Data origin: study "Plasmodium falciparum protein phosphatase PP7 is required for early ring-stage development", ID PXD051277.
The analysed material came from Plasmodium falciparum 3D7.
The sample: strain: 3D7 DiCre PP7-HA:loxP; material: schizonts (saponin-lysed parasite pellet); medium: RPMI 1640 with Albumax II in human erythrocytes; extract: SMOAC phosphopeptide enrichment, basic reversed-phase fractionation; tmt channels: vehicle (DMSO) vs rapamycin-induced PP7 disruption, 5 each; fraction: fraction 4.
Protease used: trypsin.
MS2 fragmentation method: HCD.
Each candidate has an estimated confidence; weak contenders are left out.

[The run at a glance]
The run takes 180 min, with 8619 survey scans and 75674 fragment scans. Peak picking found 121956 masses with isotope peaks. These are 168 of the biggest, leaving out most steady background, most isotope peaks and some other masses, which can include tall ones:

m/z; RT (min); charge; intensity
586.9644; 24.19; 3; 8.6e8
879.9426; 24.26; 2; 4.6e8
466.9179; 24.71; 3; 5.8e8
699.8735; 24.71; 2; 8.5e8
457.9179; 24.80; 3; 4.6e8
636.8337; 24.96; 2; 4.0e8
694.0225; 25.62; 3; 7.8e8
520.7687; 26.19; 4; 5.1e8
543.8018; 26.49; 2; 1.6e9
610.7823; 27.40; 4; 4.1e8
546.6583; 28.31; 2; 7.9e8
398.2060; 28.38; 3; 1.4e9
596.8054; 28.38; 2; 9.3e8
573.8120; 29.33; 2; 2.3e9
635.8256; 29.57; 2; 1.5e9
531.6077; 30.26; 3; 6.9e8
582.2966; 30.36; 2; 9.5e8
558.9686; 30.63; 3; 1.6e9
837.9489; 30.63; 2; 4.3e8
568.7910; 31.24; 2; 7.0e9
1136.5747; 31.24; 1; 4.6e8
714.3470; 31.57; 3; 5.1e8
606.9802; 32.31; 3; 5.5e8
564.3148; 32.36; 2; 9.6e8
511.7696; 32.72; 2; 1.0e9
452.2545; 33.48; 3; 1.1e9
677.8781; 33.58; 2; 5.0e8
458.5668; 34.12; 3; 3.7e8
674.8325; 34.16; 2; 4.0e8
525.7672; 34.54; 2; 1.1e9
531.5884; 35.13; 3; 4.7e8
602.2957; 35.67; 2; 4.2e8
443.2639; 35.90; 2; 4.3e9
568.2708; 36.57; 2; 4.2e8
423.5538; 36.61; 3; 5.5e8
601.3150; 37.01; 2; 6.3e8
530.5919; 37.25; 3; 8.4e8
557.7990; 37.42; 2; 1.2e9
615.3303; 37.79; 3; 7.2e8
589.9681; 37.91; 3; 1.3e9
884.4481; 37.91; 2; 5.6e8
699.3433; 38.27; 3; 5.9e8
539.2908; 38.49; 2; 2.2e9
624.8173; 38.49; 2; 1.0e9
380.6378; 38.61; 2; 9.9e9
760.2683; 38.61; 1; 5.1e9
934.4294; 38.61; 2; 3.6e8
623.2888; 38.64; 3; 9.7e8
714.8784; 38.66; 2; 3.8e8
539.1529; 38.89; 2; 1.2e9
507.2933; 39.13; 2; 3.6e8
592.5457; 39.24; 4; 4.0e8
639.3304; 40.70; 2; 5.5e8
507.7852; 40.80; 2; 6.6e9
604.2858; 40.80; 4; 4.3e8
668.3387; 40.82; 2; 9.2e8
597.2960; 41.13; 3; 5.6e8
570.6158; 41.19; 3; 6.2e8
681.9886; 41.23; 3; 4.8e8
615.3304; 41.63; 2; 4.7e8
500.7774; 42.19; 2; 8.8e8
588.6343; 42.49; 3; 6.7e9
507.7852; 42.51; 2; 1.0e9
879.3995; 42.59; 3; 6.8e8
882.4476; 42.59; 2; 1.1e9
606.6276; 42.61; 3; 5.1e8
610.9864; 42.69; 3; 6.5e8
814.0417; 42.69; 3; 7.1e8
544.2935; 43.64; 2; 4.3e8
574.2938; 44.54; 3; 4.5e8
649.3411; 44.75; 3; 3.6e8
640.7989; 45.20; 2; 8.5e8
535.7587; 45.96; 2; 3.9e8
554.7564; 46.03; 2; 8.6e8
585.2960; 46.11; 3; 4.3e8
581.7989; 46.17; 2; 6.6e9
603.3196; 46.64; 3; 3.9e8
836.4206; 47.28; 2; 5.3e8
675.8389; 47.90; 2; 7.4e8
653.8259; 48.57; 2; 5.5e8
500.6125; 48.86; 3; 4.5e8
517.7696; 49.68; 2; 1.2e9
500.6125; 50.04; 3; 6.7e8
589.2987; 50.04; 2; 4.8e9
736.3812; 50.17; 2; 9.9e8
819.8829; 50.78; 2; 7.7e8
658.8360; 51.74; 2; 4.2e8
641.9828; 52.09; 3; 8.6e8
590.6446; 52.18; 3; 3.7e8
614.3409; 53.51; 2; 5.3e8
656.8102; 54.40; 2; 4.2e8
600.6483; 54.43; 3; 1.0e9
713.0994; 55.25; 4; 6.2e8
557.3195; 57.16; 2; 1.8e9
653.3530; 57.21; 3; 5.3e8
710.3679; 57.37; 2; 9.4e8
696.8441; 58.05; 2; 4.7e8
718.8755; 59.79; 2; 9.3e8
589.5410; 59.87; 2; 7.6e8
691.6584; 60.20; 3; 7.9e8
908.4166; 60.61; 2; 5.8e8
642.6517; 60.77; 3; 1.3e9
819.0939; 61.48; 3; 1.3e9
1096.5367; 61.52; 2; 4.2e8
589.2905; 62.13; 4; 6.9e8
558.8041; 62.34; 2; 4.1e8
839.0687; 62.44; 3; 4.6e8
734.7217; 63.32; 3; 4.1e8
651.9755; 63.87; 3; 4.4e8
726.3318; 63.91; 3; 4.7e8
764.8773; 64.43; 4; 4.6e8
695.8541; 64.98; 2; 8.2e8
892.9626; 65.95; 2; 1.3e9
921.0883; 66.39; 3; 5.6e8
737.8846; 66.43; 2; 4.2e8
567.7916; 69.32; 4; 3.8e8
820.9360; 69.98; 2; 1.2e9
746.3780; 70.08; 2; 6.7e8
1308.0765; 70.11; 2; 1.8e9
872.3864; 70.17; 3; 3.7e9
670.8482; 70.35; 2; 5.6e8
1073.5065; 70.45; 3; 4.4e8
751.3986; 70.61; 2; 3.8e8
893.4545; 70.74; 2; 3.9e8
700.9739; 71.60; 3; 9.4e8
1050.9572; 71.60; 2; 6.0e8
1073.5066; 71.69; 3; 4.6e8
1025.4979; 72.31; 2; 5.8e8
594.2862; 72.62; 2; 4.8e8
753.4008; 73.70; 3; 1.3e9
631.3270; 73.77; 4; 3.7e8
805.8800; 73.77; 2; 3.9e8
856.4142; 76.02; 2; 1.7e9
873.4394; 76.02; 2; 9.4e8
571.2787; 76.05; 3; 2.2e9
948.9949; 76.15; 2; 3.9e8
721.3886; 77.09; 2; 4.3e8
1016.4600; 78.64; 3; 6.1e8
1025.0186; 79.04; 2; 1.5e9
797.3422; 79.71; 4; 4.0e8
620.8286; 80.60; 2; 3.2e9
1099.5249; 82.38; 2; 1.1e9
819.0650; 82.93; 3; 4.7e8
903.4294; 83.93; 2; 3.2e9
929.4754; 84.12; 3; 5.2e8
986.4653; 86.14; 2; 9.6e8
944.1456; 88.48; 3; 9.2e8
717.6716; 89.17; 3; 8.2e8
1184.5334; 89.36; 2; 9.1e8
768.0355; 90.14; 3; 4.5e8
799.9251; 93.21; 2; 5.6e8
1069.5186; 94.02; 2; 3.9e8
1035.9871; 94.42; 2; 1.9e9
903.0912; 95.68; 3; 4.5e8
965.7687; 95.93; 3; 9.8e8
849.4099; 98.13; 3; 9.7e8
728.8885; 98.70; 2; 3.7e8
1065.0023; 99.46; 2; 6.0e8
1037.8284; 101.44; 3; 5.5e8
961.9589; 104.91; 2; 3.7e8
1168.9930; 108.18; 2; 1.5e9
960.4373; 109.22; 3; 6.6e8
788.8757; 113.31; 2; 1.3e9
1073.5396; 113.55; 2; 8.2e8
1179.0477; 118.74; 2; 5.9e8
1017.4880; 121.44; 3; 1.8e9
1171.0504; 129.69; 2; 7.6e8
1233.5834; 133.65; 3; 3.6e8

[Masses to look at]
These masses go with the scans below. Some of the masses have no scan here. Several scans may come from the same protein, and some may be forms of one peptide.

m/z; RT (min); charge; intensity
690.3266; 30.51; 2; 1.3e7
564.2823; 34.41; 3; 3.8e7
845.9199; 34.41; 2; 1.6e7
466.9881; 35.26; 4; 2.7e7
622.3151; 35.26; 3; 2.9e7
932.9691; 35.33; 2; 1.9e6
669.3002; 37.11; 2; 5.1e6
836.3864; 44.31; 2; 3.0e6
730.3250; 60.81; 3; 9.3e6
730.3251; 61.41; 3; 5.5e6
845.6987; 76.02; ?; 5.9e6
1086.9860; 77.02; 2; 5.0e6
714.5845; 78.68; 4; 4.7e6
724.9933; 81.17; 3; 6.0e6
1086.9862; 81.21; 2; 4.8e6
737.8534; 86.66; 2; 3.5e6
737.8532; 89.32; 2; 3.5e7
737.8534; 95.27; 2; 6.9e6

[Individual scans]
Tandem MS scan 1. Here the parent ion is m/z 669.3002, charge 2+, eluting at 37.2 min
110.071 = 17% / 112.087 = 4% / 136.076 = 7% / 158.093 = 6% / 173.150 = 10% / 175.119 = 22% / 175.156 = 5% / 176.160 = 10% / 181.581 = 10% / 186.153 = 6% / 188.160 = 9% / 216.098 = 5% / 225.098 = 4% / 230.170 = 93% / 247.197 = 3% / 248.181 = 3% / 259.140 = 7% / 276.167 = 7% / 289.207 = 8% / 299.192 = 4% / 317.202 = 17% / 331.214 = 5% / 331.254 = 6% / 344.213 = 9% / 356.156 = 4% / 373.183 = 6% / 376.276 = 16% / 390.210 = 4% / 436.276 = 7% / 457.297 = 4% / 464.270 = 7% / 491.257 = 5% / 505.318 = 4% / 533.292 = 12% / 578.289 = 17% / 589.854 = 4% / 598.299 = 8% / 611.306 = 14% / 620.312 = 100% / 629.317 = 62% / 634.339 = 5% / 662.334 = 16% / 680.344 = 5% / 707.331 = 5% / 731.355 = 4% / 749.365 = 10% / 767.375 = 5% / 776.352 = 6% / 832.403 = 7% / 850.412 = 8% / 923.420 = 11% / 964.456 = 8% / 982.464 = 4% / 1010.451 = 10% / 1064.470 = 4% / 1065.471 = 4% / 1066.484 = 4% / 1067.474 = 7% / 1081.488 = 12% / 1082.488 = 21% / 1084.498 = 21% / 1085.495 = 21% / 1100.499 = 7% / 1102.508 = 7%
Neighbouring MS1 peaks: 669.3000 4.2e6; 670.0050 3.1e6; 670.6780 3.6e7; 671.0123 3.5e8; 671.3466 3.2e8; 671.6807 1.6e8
Peak labels: 112.087 immonium R-NH3; 158.093 y(1)-NH3; 175.119 y(1); 230.170 whole tag; 259.140 y(2)-NH3; 276.167 y(2); 289.207 a(1); 317.202 b(1); 373.183 y(3)-NH3; 390.210 y(3); 436.276 a(2); 464.270 b(2); 491.257 y(4); 533.292 b(3)-H3PO4; 578.289 y(5); 620.312 precursor-H3PO4^2+; 662.334 b(4)-H3PO4; 707.331 y(6); 749.365 b(5)-H3PO4; 776.352 y(7)-H3PO4; 850.412 b(6)-H3PO4; 923.420 y(8)-H3PO4; 964.456 b(7)-H3PO4
Assignment: [TMT6plex]-SFS[Phospho]ESTNTR
Assignment confidence: confident

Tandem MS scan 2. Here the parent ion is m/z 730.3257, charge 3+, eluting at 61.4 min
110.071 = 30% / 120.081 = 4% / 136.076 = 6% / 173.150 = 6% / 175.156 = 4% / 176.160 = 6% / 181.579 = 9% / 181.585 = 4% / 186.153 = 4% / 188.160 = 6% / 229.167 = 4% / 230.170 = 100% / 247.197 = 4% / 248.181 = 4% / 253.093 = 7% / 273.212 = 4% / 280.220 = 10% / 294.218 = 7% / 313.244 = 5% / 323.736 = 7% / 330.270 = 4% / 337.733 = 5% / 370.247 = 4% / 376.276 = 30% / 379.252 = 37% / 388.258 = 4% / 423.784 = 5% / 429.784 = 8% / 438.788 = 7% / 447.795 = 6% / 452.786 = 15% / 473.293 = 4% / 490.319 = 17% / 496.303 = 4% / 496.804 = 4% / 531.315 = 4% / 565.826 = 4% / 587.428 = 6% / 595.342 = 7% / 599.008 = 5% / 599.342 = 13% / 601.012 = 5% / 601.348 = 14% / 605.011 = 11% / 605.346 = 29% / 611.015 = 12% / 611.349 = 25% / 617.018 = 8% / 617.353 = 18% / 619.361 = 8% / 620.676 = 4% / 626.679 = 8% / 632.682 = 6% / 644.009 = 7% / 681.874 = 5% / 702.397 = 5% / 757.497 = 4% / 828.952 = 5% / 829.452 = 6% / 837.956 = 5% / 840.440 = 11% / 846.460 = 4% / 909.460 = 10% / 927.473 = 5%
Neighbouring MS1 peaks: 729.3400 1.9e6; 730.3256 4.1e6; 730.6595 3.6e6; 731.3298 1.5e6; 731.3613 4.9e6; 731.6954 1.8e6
Peak labels: 120.081 immonium F; 230.170 whole tag; 294.218 b(1)^2+; 337.733 b(2)^2+; 376.276 y(1); 379.252 b(3)-H3PO4^2+; 452.786 b(4)-H3PO4^2+; 473.293 y(2)-NH3; 490.319 y(2); 496.303 b(5)-H3PO4^2+; 496.804 b(5)-H3PO4^2+ isotope; 587.428 b(1); 601.348 y(3)-H2O; 619.361 y(3); 702.397 y(4)-CH4SO; 757.497 b(3)-H3PO4
Assignment: [TMT6plex]-K[TMT6plex]ST[Phospho]FSS[Phospho]S[Phospho]M[Oxidation]ENK[TMT6plex]
Assignment confidence: leaning
Close rivals: [TMT6plex]-K[TMT6plex]ST[Phospho]FS[Phospho]S[Phospho]SM[Oxidation]ENK[TMT6plex] [doubtful]; [TMT6plex]-K[TMT6plex]ST[Phospho]FS[Phospho]SS[Phospho]M[Oxidation]ENK[TMT6plex] [doubtful]

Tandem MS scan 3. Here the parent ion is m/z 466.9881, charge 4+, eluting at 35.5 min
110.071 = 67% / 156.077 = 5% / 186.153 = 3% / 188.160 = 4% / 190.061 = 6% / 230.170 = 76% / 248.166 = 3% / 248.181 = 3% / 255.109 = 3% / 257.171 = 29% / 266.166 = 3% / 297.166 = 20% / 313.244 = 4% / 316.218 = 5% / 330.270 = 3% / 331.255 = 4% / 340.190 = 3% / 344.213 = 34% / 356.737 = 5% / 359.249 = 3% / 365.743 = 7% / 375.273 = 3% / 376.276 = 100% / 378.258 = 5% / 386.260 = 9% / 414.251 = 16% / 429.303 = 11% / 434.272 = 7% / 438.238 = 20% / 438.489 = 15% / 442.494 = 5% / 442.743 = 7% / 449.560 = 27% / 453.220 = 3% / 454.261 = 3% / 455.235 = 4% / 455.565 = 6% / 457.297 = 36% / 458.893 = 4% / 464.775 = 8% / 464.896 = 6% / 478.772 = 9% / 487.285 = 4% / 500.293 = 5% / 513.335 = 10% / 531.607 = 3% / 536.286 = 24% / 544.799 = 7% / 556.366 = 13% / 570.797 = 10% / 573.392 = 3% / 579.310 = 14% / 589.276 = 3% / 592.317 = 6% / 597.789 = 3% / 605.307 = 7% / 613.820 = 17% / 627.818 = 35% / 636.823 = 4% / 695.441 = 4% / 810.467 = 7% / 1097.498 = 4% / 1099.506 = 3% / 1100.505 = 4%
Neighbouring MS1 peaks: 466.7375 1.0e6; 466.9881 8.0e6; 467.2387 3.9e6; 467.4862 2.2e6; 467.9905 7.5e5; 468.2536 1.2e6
Peak labels: 110.071 immonium H; 230.170 whole tag; 257.171 y(2)^2+; 316.218 a(1); 344.213 b(1); 356.737 b(4)^2+; 359.249 y(1)-NH3; 376.276 y(1); 414.251 b(5)^2+; 429.303 a(2); 442.494 precursor-H3PO4^4+; 442.743 precursor-H3PO4^4+ isotope; 457.297 b(2); 478.772 b(6)^2+; 513.335 y(2); 536.286 b(7)^2+; 556.366 b(3); 570.797 b(8)-H3PO4^2+; 627.818 b(9)-H3PO4^2+; 695.441 b(4)-NH3; 810.467 b(5)-NH3
Assignment: [TMT6plex]-NIVRDEDS[Phospho]NHK[TMT6plex]
Assignment confidence: confident

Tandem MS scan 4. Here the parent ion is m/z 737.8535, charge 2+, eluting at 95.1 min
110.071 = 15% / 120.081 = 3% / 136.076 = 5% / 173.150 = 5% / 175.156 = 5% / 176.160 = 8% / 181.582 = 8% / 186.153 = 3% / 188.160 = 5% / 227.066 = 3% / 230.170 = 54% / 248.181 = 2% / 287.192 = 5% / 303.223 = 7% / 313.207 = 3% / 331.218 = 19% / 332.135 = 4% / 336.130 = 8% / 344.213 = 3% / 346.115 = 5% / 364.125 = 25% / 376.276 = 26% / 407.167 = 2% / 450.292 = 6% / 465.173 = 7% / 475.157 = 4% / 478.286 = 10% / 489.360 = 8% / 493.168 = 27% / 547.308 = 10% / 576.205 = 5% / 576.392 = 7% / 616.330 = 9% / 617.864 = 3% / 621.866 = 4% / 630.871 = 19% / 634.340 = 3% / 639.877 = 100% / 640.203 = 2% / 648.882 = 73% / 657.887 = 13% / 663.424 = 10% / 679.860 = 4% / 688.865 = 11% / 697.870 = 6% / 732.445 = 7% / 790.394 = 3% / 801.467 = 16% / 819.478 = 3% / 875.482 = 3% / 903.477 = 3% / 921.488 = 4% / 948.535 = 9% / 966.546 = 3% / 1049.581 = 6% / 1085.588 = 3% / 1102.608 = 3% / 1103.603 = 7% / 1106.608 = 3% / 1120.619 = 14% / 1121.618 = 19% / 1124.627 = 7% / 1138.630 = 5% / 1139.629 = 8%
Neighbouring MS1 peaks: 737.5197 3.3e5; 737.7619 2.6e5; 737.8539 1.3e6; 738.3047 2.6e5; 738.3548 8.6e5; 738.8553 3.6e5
Peak labels: 120.081 immonium F; 230.170 whole tag; 303.223 a(1); 331.218 b(1); 376.276 y(1); 450.292 a(2); 478.286 b(2); 489.360 y(2); 547.308 b(3)-H3PO4; 576.392 y(3); 663.424 y(4); 688.865 precursor-H3PO4^2+; 732.445 y(5)-H3PO4
Assignment: [TMT6plex]-TFS[Phospho]S[Phospho]SSLK[TMT6plex]
Assignment confidence: tentative
Close rivals: [TMT6plex]-TFS[Phospho]SS[Phospho]SLK[TMT6plex] [tentative]

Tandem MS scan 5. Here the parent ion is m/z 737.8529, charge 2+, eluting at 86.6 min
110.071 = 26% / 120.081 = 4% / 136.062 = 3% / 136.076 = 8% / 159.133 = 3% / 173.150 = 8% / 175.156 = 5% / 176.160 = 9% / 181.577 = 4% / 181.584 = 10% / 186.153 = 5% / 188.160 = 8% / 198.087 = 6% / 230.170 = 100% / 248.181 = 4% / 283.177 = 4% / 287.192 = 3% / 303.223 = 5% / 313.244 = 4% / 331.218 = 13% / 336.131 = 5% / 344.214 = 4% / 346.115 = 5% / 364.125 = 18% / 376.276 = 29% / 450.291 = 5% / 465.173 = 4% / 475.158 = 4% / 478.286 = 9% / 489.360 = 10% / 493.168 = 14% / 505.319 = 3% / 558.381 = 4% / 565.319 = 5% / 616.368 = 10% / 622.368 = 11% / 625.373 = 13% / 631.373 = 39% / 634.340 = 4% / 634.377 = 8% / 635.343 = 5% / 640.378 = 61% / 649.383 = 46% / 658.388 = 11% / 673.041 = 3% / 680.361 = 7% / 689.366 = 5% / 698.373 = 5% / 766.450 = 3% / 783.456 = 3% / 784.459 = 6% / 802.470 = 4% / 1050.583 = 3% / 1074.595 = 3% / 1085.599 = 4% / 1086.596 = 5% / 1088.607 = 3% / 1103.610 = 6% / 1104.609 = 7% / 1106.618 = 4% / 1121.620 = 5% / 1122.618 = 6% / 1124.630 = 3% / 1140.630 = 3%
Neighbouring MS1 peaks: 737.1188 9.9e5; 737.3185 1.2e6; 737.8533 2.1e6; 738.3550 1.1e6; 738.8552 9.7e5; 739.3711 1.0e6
Peak labels: 120.081 immonium F; 230.170 whole tag; 303.223 a(1); 331.218 b(1); 376.276 y(1); 450.291 a(2); 478.286 b(2); 489.360 y(2); 558.381 y(3)-H3PO4; 565.319 b(3); 634.340 b(4)-H3PO4
Assignment: [TMT6plex]-TFSS[Phospho]SS[Phospho]LK[TMT6plex]
Assignment confidence: tentative
Close rivals: [TMT6plex]-TFSSS[Phospho]S[Phospho]LK[TMT6plex] [doubtful]; [TMT6plex]-TFSS[Phospho]S[Phospho]SLK[TMT6plex] [doubtful]

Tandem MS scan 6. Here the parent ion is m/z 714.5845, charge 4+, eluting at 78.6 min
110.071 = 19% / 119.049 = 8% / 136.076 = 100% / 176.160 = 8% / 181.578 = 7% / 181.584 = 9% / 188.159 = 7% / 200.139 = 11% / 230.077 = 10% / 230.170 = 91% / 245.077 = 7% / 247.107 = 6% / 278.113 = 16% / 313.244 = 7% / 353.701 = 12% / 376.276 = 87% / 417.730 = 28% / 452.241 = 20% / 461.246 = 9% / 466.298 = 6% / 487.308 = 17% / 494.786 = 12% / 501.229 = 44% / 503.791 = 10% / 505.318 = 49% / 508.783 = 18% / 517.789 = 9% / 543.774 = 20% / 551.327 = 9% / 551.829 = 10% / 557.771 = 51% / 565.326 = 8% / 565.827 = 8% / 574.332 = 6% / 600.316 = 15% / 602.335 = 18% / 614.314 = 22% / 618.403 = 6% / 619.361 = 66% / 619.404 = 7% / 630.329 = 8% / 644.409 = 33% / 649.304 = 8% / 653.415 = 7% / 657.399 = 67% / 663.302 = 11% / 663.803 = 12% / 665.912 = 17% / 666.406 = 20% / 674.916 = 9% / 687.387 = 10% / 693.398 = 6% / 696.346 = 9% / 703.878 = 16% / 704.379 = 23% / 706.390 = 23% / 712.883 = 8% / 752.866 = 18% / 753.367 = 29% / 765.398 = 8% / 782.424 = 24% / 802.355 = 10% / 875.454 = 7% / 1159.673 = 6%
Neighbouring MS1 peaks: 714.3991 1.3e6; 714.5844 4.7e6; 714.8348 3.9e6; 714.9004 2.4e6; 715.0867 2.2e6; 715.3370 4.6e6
Peak labels: 110.071 immonium H; 136.076 immonium Y; 230.077 int ND; 230.170 whole tag; 245.077 int DE; 278.113 int YN; 353.701 b(4)-H3PO4^2+; 376.276 y(1); 417.730 b(5)-H3PO4^2+; 487.308 y(2)-H2O; 501.229 b(6)-H3PO4^2+; 505.318 y(2); 557.771 b(7)-H3PO4^2+; 602.335 y(3)-NH3; 614.314 b(8)-H3PO4^2+; 619.361 y(3); 663.302 b(8)^2+; 663.803 b(8)^2+ isotope; 706.390 b(4)-H3PO4; 752.866 b(10)-H3PO4^2+; 753.367 b(10)-H3PO4^2+ isotope; 765.398 y(4)-NH3; 782.424 y(4)
Assignment: [TMT6plex]-HRNS[Phospho]QS[Phospho]IIYNINDEYNEK[TMT6plex]
Assignment confidence: confident

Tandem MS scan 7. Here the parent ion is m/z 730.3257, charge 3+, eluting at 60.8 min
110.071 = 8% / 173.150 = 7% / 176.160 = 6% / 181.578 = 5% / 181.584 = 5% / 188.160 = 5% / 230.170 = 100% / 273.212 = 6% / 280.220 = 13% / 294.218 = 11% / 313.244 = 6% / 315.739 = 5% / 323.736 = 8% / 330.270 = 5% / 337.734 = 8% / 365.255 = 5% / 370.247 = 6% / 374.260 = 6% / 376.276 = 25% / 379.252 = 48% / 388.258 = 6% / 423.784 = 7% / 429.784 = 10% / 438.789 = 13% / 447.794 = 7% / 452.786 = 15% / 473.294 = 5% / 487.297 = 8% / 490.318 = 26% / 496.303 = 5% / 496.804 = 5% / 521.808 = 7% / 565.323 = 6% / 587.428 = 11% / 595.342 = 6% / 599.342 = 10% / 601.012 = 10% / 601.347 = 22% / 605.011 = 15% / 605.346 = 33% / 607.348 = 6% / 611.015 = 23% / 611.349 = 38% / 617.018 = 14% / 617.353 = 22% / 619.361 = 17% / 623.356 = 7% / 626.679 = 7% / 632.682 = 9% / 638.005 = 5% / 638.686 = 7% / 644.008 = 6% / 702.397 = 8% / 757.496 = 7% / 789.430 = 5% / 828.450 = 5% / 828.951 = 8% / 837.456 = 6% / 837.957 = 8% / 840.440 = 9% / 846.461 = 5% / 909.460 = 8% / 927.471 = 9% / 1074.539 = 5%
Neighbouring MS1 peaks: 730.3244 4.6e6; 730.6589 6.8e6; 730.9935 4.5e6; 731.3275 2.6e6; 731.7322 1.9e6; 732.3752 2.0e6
Peak labels: 230.170 whole tag; 294.218 b(1)^2+; 337.734 b(2)^2+; 376.276 y(1); 379.252 b(3)-H3PO4^2+; 452.786 b(4)-H3PO4^2+; 473.294 y(2)-NH3; 490.318 y(2); 496.303 b(5)-H3PO4^2+; 496.804 b(5)-H3PO4^2+ isotope; 587.428 b(1); 601.347 y(3)-H2O; 619.361 y(3); 702.397 y(4)-CH4SO; 757.496 b(3)-H3PO4; 837.456 b(3)-H2O
Assignment: [TMT6plex]-K[TMT6plex]ST[Phospho]FSS[Phospho]S[Phospho]M[Oxidation]ENK[TMT6plex]
Assignment confidence: fairly confident
Close rivals: [TMT6plex]-K[TMT6plex]ST[Phospho]FS[Phospho]S[Phospho]SM[Oxidation]ENK[TMT6plex] [doubtful]

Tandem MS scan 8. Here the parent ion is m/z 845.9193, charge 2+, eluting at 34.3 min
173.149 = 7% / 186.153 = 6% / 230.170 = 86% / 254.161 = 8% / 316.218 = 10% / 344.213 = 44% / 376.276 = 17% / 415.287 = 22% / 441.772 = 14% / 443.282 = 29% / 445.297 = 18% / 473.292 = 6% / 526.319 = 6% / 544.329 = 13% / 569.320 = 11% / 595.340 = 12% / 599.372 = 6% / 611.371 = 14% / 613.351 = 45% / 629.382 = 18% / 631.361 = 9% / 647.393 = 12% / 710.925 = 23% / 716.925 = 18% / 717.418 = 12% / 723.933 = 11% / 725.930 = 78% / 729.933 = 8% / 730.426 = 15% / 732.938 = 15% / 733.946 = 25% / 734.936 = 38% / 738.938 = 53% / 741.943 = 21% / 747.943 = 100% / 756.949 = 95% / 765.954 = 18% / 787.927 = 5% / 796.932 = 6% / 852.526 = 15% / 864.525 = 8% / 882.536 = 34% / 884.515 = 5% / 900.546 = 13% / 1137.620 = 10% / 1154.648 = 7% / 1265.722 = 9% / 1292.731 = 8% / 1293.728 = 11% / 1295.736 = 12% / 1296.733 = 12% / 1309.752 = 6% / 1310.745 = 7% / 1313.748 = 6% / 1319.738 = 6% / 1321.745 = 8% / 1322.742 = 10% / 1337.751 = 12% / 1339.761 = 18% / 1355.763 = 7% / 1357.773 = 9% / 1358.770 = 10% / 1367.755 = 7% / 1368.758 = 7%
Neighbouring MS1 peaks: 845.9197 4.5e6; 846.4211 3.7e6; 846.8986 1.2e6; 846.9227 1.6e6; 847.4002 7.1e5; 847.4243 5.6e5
Peak labels: 230.170 whole tag; 316.218 a(1); 344.213 b(1); 376.276 y(1); 415.287 a(2); 441.772 y(6)-H3PO4^2+; 443.282 b(2); 445.297 y(2)-H3PO4; 526.319 b(3)-H2O; 544.329 b(3); 613.351 b(4)-H3PO4; 629.382 y(4)-H3PO4; 796.932 precursor-H3PO4^2+; 882.536 y(6)-H3PO4
Assignment: [TMT6plex]-NVTS[Phospho]PRPSS[Phospho]K[TMT6plex]
Assignment confidence: fairly confident
Close rivals: [TMT6plex]-NVTS[Phospho]PRPS[Phospho]SK[TMT6plex] [doubtful]

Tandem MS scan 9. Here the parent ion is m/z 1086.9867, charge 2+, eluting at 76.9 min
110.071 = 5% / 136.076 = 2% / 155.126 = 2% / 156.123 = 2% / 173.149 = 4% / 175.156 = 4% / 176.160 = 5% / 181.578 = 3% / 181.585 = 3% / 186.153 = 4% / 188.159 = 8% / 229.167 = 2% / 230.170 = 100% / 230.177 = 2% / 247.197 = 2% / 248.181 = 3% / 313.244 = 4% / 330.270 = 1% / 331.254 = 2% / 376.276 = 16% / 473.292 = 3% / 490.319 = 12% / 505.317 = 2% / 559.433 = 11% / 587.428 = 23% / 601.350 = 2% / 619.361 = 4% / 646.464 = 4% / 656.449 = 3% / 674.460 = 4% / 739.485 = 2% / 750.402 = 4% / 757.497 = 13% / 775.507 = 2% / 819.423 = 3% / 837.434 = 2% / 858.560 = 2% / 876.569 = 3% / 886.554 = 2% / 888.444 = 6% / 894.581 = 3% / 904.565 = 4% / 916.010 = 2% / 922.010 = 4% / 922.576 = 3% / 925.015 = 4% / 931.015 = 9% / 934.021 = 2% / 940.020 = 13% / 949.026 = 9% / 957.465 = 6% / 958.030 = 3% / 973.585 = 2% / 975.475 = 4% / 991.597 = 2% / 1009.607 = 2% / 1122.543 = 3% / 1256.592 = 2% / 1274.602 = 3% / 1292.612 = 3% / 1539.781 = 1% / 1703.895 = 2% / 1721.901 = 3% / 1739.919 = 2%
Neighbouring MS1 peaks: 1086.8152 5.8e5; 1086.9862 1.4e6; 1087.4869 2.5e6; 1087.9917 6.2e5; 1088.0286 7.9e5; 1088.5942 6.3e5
Relative to scan 7, this peptide measures about 16.00 Da lighter. Recurring here: scan 7's b(1), y(1), y(2) and y(3).
Peak labels: 230.170 whole tag; 376.276 y(1); 473.292 y(2)-NH3; 490.319 y(2); 559.433 a(1); 587.428 b(1); 601.350 y(3)-H2O; 619.361 y(3); 646.464 a(2); 656.449 b(2)-H2O; 674.460 b(2); 750.402 y(4); 757.497 b(3)-H2O; 775.507 b(3); 819.423 y(5)-H3PO4; 894.581 a(4); 904.565 b(4)-H2O; 922.576 b(4); 991.597 b(5)-H3PO4
Assignment: [TMT6plex]-K[TMT6plex]STFS[Phospho]S[Phospho]S[Phospho]MENK[TMT6plex]
Assignment confidence: confident

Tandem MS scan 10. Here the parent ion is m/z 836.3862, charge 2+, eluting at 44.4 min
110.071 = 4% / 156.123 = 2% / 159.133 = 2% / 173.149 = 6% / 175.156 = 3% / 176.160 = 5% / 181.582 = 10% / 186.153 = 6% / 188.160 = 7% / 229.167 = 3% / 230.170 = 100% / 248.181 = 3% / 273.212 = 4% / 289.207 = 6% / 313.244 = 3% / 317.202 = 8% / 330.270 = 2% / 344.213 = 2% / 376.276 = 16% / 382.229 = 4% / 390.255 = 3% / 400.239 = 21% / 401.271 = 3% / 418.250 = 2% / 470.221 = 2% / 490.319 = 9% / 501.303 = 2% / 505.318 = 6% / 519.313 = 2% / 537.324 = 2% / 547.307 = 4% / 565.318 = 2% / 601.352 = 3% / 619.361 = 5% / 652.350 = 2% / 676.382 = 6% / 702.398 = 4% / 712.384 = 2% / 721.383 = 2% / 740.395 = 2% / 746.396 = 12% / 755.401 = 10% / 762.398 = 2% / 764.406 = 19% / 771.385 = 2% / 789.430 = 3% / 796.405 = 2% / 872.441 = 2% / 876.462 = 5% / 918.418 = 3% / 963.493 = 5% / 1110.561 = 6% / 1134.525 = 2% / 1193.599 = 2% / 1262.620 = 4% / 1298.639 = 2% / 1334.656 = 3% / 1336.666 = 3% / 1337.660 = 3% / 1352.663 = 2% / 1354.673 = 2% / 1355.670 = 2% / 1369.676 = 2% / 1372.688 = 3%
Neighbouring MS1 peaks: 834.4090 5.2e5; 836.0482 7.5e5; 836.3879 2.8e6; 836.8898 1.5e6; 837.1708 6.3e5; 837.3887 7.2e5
Against scan 7, this peptide measures about 517.20 Da lighter. The peaks in common include scan 7's y(1), y(2) and y(3).
Peak labels: 230.170 whole tag; 289.207 a(1); 317.202 b(1); 376.276 y(1); 390.255 a(2); 400.239 b(2)-H2O; 418.250 b(2); 490.319 y(2); 537.324 a(3); 547.307 b(3)-H2O; 565.318 b(3); 601.352 y(3)-H2O; 619.361 y(3); 652.350 b(4); 702.398 y(4)-CH4SO; 789.430 y(5)-CH4SO
Assignment: [TMT6plex]-STFSS[Phospho]SM[Oxidation]ENK[TMT6plex]
Assignment confidence: leaning
Close rivals: [TMT6plex]-STFSSS[Phospho]M[Oxidation]ENK[TMT6plex] [doubtful]

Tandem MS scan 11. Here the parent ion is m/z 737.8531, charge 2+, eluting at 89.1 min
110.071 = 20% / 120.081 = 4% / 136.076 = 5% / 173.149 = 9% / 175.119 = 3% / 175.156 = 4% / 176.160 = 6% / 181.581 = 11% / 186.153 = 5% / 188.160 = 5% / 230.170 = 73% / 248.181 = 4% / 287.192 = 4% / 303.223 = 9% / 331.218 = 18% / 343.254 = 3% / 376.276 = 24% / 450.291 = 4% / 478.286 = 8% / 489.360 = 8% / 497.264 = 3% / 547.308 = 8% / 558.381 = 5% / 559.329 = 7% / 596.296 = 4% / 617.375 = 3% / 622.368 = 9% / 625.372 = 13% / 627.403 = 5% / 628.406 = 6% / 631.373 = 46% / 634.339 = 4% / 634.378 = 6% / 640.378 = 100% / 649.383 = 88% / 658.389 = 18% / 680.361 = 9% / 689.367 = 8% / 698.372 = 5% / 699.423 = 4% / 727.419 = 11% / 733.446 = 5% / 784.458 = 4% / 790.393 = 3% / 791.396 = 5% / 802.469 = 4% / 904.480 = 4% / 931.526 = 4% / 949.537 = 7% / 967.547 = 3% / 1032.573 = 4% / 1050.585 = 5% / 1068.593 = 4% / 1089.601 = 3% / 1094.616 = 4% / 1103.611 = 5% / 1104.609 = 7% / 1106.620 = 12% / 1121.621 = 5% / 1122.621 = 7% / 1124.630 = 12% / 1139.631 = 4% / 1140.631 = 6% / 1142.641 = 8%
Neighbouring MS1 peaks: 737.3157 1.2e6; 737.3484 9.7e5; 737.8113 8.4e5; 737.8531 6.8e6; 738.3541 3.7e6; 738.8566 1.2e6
Peak labels: 120.081 immonium F; 230.170 whole tag; 303.223 a(1); 331.218 b(1); 376.276 y(1); 450.291 a(2); 478.286 b(2); 489.360 y(2); 547.308 b(3)-H3PO4; 558.381 y(3)-H3PO4; 634.339 b(4)-H3PO4
Assignment: [TMT6plex]-TFS[Phospho]SSS[Phospho]LK[TMT6plex]
Assignment confidence: tentative
Close rivals: [TMT6plex]-TFSS[Phospho]SS[Phospho]LK[TMT6plex] [doubtful]; [TMT6plex]-TFS[Phospho]SS[Phospho]SLK[TMT6plex] [doubtful]; [TMT6plex]-TFSSS[Phospho]S[Phospho]LK[TMT6plex] [doubtful]

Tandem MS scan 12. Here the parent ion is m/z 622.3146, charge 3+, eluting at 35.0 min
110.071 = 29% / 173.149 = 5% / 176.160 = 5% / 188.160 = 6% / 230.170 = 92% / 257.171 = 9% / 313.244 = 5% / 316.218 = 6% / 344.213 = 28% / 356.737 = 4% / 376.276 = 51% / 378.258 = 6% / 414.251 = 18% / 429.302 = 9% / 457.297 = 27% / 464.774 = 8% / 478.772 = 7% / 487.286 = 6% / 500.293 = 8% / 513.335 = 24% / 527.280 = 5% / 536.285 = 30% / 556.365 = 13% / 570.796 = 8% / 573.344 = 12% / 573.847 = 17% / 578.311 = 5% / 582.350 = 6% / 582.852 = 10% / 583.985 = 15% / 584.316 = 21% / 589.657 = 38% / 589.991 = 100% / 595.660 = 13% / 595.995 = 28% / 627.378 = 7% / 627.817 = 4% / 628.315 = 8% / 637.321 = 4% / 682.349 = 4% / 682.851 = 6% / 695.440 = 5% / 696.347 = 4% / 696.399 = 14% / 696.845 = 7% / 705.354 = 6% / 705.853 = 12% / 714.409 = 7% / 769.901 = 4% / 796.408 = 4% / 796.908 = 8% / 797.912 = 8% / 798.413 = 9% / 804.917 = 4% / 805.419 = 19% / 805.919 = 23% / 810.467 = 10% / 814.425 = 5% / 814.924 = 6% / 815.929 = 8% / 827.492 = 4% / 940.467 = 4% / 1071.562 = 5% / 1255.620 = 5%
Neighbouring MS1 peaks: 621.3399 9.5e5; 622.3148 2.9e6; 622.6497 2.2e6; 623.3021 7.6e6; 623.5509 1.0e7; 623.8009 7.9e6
Same neutral mass as scan 3, at another charge. Shared peaks include that scan's b(3), b(4)^2+, b(5)^2+, b(6)^2+, b(7)^2+, y(1), y(2) and y(2)^2+.
Peak labels: 110.071 immonium H; 230.170 whole tag; 257.171 y(2)^2+; 316.218 a(1); 344.213 b(1); 356.737 b(4)^2+; 376.276 y(1); 414.251 b(5)^2+; 429.302 a(2); 457.297 b(2); 478.772 b(6)^2+; 513.335 y(2); 527.280 b(7)-H2O^2+; 536.285 b(7)^2+; 556.365 b(3); 570.796 b(8)-H3PO4^2+; 589.657 precursor-H3PO4^3+; 627.378 y(3); 627.817 b(9)-H3PO4^2+; 695.440 b(4)-NH3; 696.347 b(10)-H3PO4^2+; 696.399 y(4)-H3PO4; 810.467 b(5)-NH3; 827.492 b(5); 940.467 y(6)-H3PO4; 1071.562 b(7)
Assignment: [TMT6plex]-NIVRDEDS[Phospho]NHK[TMT6plex]
Assignment confidence: confident

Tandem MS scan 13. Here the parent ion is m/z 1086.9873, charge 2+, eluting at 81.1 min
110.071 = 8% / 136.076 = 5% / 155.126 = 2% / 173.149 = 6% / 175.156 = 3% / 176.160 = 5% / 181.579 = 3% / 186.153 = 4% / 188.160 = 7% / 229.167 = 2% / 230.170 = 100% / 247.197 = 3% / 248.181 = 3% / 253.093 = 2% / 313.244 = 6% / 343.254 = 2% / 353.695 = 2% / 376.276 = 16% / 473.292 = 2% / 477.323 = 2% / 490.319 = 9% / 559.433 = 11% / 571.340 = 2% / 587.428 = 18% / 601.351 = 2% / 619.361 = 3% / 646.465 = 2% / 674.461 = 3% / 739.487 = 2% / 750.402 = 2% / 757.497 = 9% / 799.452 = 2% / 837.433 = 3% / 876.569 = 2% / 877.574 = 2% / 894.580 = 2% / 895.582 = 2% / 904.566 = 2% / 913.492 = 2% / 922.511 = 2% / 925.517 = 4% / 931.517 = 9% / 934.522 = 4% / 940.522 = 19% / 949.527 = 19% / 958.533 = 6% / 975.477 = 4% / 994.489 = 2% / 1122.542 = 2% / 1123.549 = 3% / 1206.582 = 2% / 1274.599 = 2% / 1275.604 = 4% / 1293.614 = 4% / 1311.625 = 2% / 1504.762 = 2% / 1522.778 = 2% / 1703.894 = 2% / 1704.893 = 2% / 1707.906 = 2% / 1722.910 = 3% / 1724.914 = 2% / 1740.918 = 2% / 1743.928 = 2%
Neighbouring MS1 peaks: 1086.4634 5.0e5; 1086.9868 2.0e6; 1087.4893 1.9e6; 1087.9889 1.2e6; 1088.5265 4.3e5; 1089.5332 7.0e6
The same precursor as scan 9, but 4 min later. A modification may sit on another residue here, which would move the fragments between the two sites. Recurring here: scan 9's b(1), b(2), y(1), y(2), y(3) and y(4).
Peak labels: 230.170 whole tag; 376.276 y(1); 473.292 y(2)-NH3; 490.319 y(2); 559.433 a(1); 587.428 b(1); 601.351 y(3)-H2O; 619.361 y(3); 646.465 a(2); 674.461 b(2); 750.402 y(4); 757.497 b(3)-H3PO4; 837.433 y(5); 904.566 b(4)-H3PO4
Assignment: [TMT6plex]-K[TMT6plex]ST[Phospho]FS[Phospho]S[Phospho]SMENK[TMT6plex]
Assignment confidence: fairly confident

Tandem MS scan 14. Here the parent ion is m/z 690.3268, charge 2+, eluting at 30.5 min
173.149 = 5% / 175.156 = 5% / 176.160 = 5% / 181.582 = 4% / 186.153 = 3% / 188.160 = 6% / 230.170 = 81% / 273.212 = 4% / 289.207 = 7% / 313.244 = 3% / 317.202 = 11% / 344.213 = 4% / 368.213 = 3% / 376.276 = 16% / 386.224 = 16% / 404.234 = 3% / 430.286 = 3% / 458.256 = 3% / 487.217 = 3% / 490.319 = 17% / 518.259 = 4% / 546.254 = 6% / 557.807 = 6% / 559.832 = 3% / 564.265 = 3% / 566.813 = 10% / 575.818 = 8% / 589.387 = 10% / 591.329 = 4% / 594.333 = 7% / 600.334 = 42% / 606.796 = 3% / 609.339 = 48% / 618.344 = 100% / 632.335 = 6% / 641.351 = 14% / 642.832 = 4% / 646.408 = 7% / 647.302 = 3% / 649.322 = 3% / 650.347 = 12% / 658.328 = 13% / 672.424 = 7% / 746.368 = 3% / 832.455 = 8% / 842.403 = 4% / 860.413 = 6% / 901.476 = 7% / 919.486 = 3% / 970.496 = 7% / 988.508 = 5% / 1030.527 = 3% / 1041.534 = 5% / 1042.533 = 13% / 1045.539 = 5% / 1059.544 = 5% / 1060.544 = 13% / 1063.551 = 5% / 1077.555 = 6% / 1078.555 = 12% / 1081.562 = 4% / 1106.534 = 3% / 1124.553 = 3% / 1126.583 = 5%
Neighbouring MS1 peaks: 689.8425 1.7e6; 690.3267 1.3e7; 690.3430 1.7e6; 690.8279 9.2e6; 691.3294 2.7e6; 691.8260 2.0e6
Peak labels: 230.170 whole tag; 289.207 a(1); 317.202 b(1); 376.276 y(1); 386.224 b(2)-H3PO4; 490.319 y(2); 546.254 b(3)-H3PO4; 589.387 y(3); 641.351 precursor-H3PO4^2+; 658.328 precursor-CH4SO^2+; 672.424 y(4)-CH4SO; 832.455 y(5)-CH4SO
Assignment: [TMT6plex]-SS[Phospho]C[Carbamidomethyl]M[Oxidation]VNK[TMT6plex]
Assignment confidence: fairly confident

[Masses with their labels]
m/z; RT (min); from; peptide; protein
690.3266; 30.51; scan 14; [TMT6plex]-SS[Phospho]C[Carbamidomethyl]M[Oxidation]VNK[TMT6plex]; PIP5K
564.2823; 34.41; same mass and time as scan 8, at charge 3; [TMT6plex]-NVTS[Phospho]PRPSS[Phospho]K[TMT6plex] (site uncertain); PIP5K
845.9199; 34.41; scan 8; [TMT6plex]-NVTS[Phospho]PRPSS[Phospho]K[TMT6plex] (site uncertain); PIP5K
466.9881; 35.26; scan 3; [TMT6plex]-NIVRDEDS[Phospho]NHK[TMT6plex]; PIP5K
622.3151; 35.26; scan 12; [TMT6plex]-NIVRDEDS[Phospho]NHK[TMT6plex]; PIP5K
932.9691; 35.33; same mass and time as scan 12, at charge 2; [TMT6plex]-NIVRDEDS[Phospho]NHK[TMT6plex]; PIP5K
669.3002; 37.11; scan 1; [TMT6plex]-SFS[Phospho]ESTNTR; PIP5K
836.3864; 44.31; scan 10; [TMT6plex]-STFSS[Phospho]SM[Oxidation]ENK[TMT6plex] (site uncertain); PIP5K
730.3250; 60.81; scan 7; [TMT6plex]-K[TMT6plex]ST[Phospho]FSS[Phospho]S[Phospho]M[Oxidation]ENK[TMT6plex] (site uncertain); PIP5K
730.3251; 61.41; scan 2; [TMT6plex]-K[TMT6plex]ST[Phospho]FSS[Phospho]S[Phospho]M[Oxidation]ENK[TMT6plex] (site uncertain); PIP5K
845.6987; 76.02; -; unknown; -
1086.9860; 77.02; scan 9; [TMT6plex]-K[TMT6plex]STFS[Phospho]S[Phospho]S[Phospho]MENK[TMT6plex]; PIP5K
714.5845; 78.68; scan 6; [TMT6plex]-HRNS[Phospho]QS[Phospho]IIYNINDEYNEK[TMT6plex]; PIP5K
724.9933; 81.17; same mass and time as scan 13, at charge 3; [TMT6plex]-K[TMT6plex]ST[Phospho]FS[Phospho]S[Phospho]SMENK[TMT6plex]; PIP5K
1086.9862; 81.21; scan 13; [TMT6plex]-K[TMT6plex]ST[Phospho]FS[Phospho]S[Phospho]SMENK[TMT6plex]; PIP5K
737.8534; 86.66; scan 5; [TMT6plex]-TFSS[Phospho]SS[Phospho]LK[TMT6plex] (site uncertain); PIP5K
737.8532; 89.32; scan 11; [TMT6plex]-TFS[Phospho]SSS[Phospho]LK[TMT6plex] (site uncertain); PIP5K
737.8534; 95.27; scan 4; [TMT6plex]-TFS[Phospho]S[Phospho]SSLK[TMT6plex] (site uncertain); PIP5K

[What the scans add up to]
- Scans 1, 2, 3, 4, 5, 6, 7, 8, 9, 10, 11, 12, 13 and 14: 8 peptides of Phosphatidylinositol 4-phosphate 5-kinase (PIP5K, Q8I239). These scans cover residues 126-132, 257-274, 404-412, 452-462, 649-659, 698-705 and 791-800 of its 1710 residues.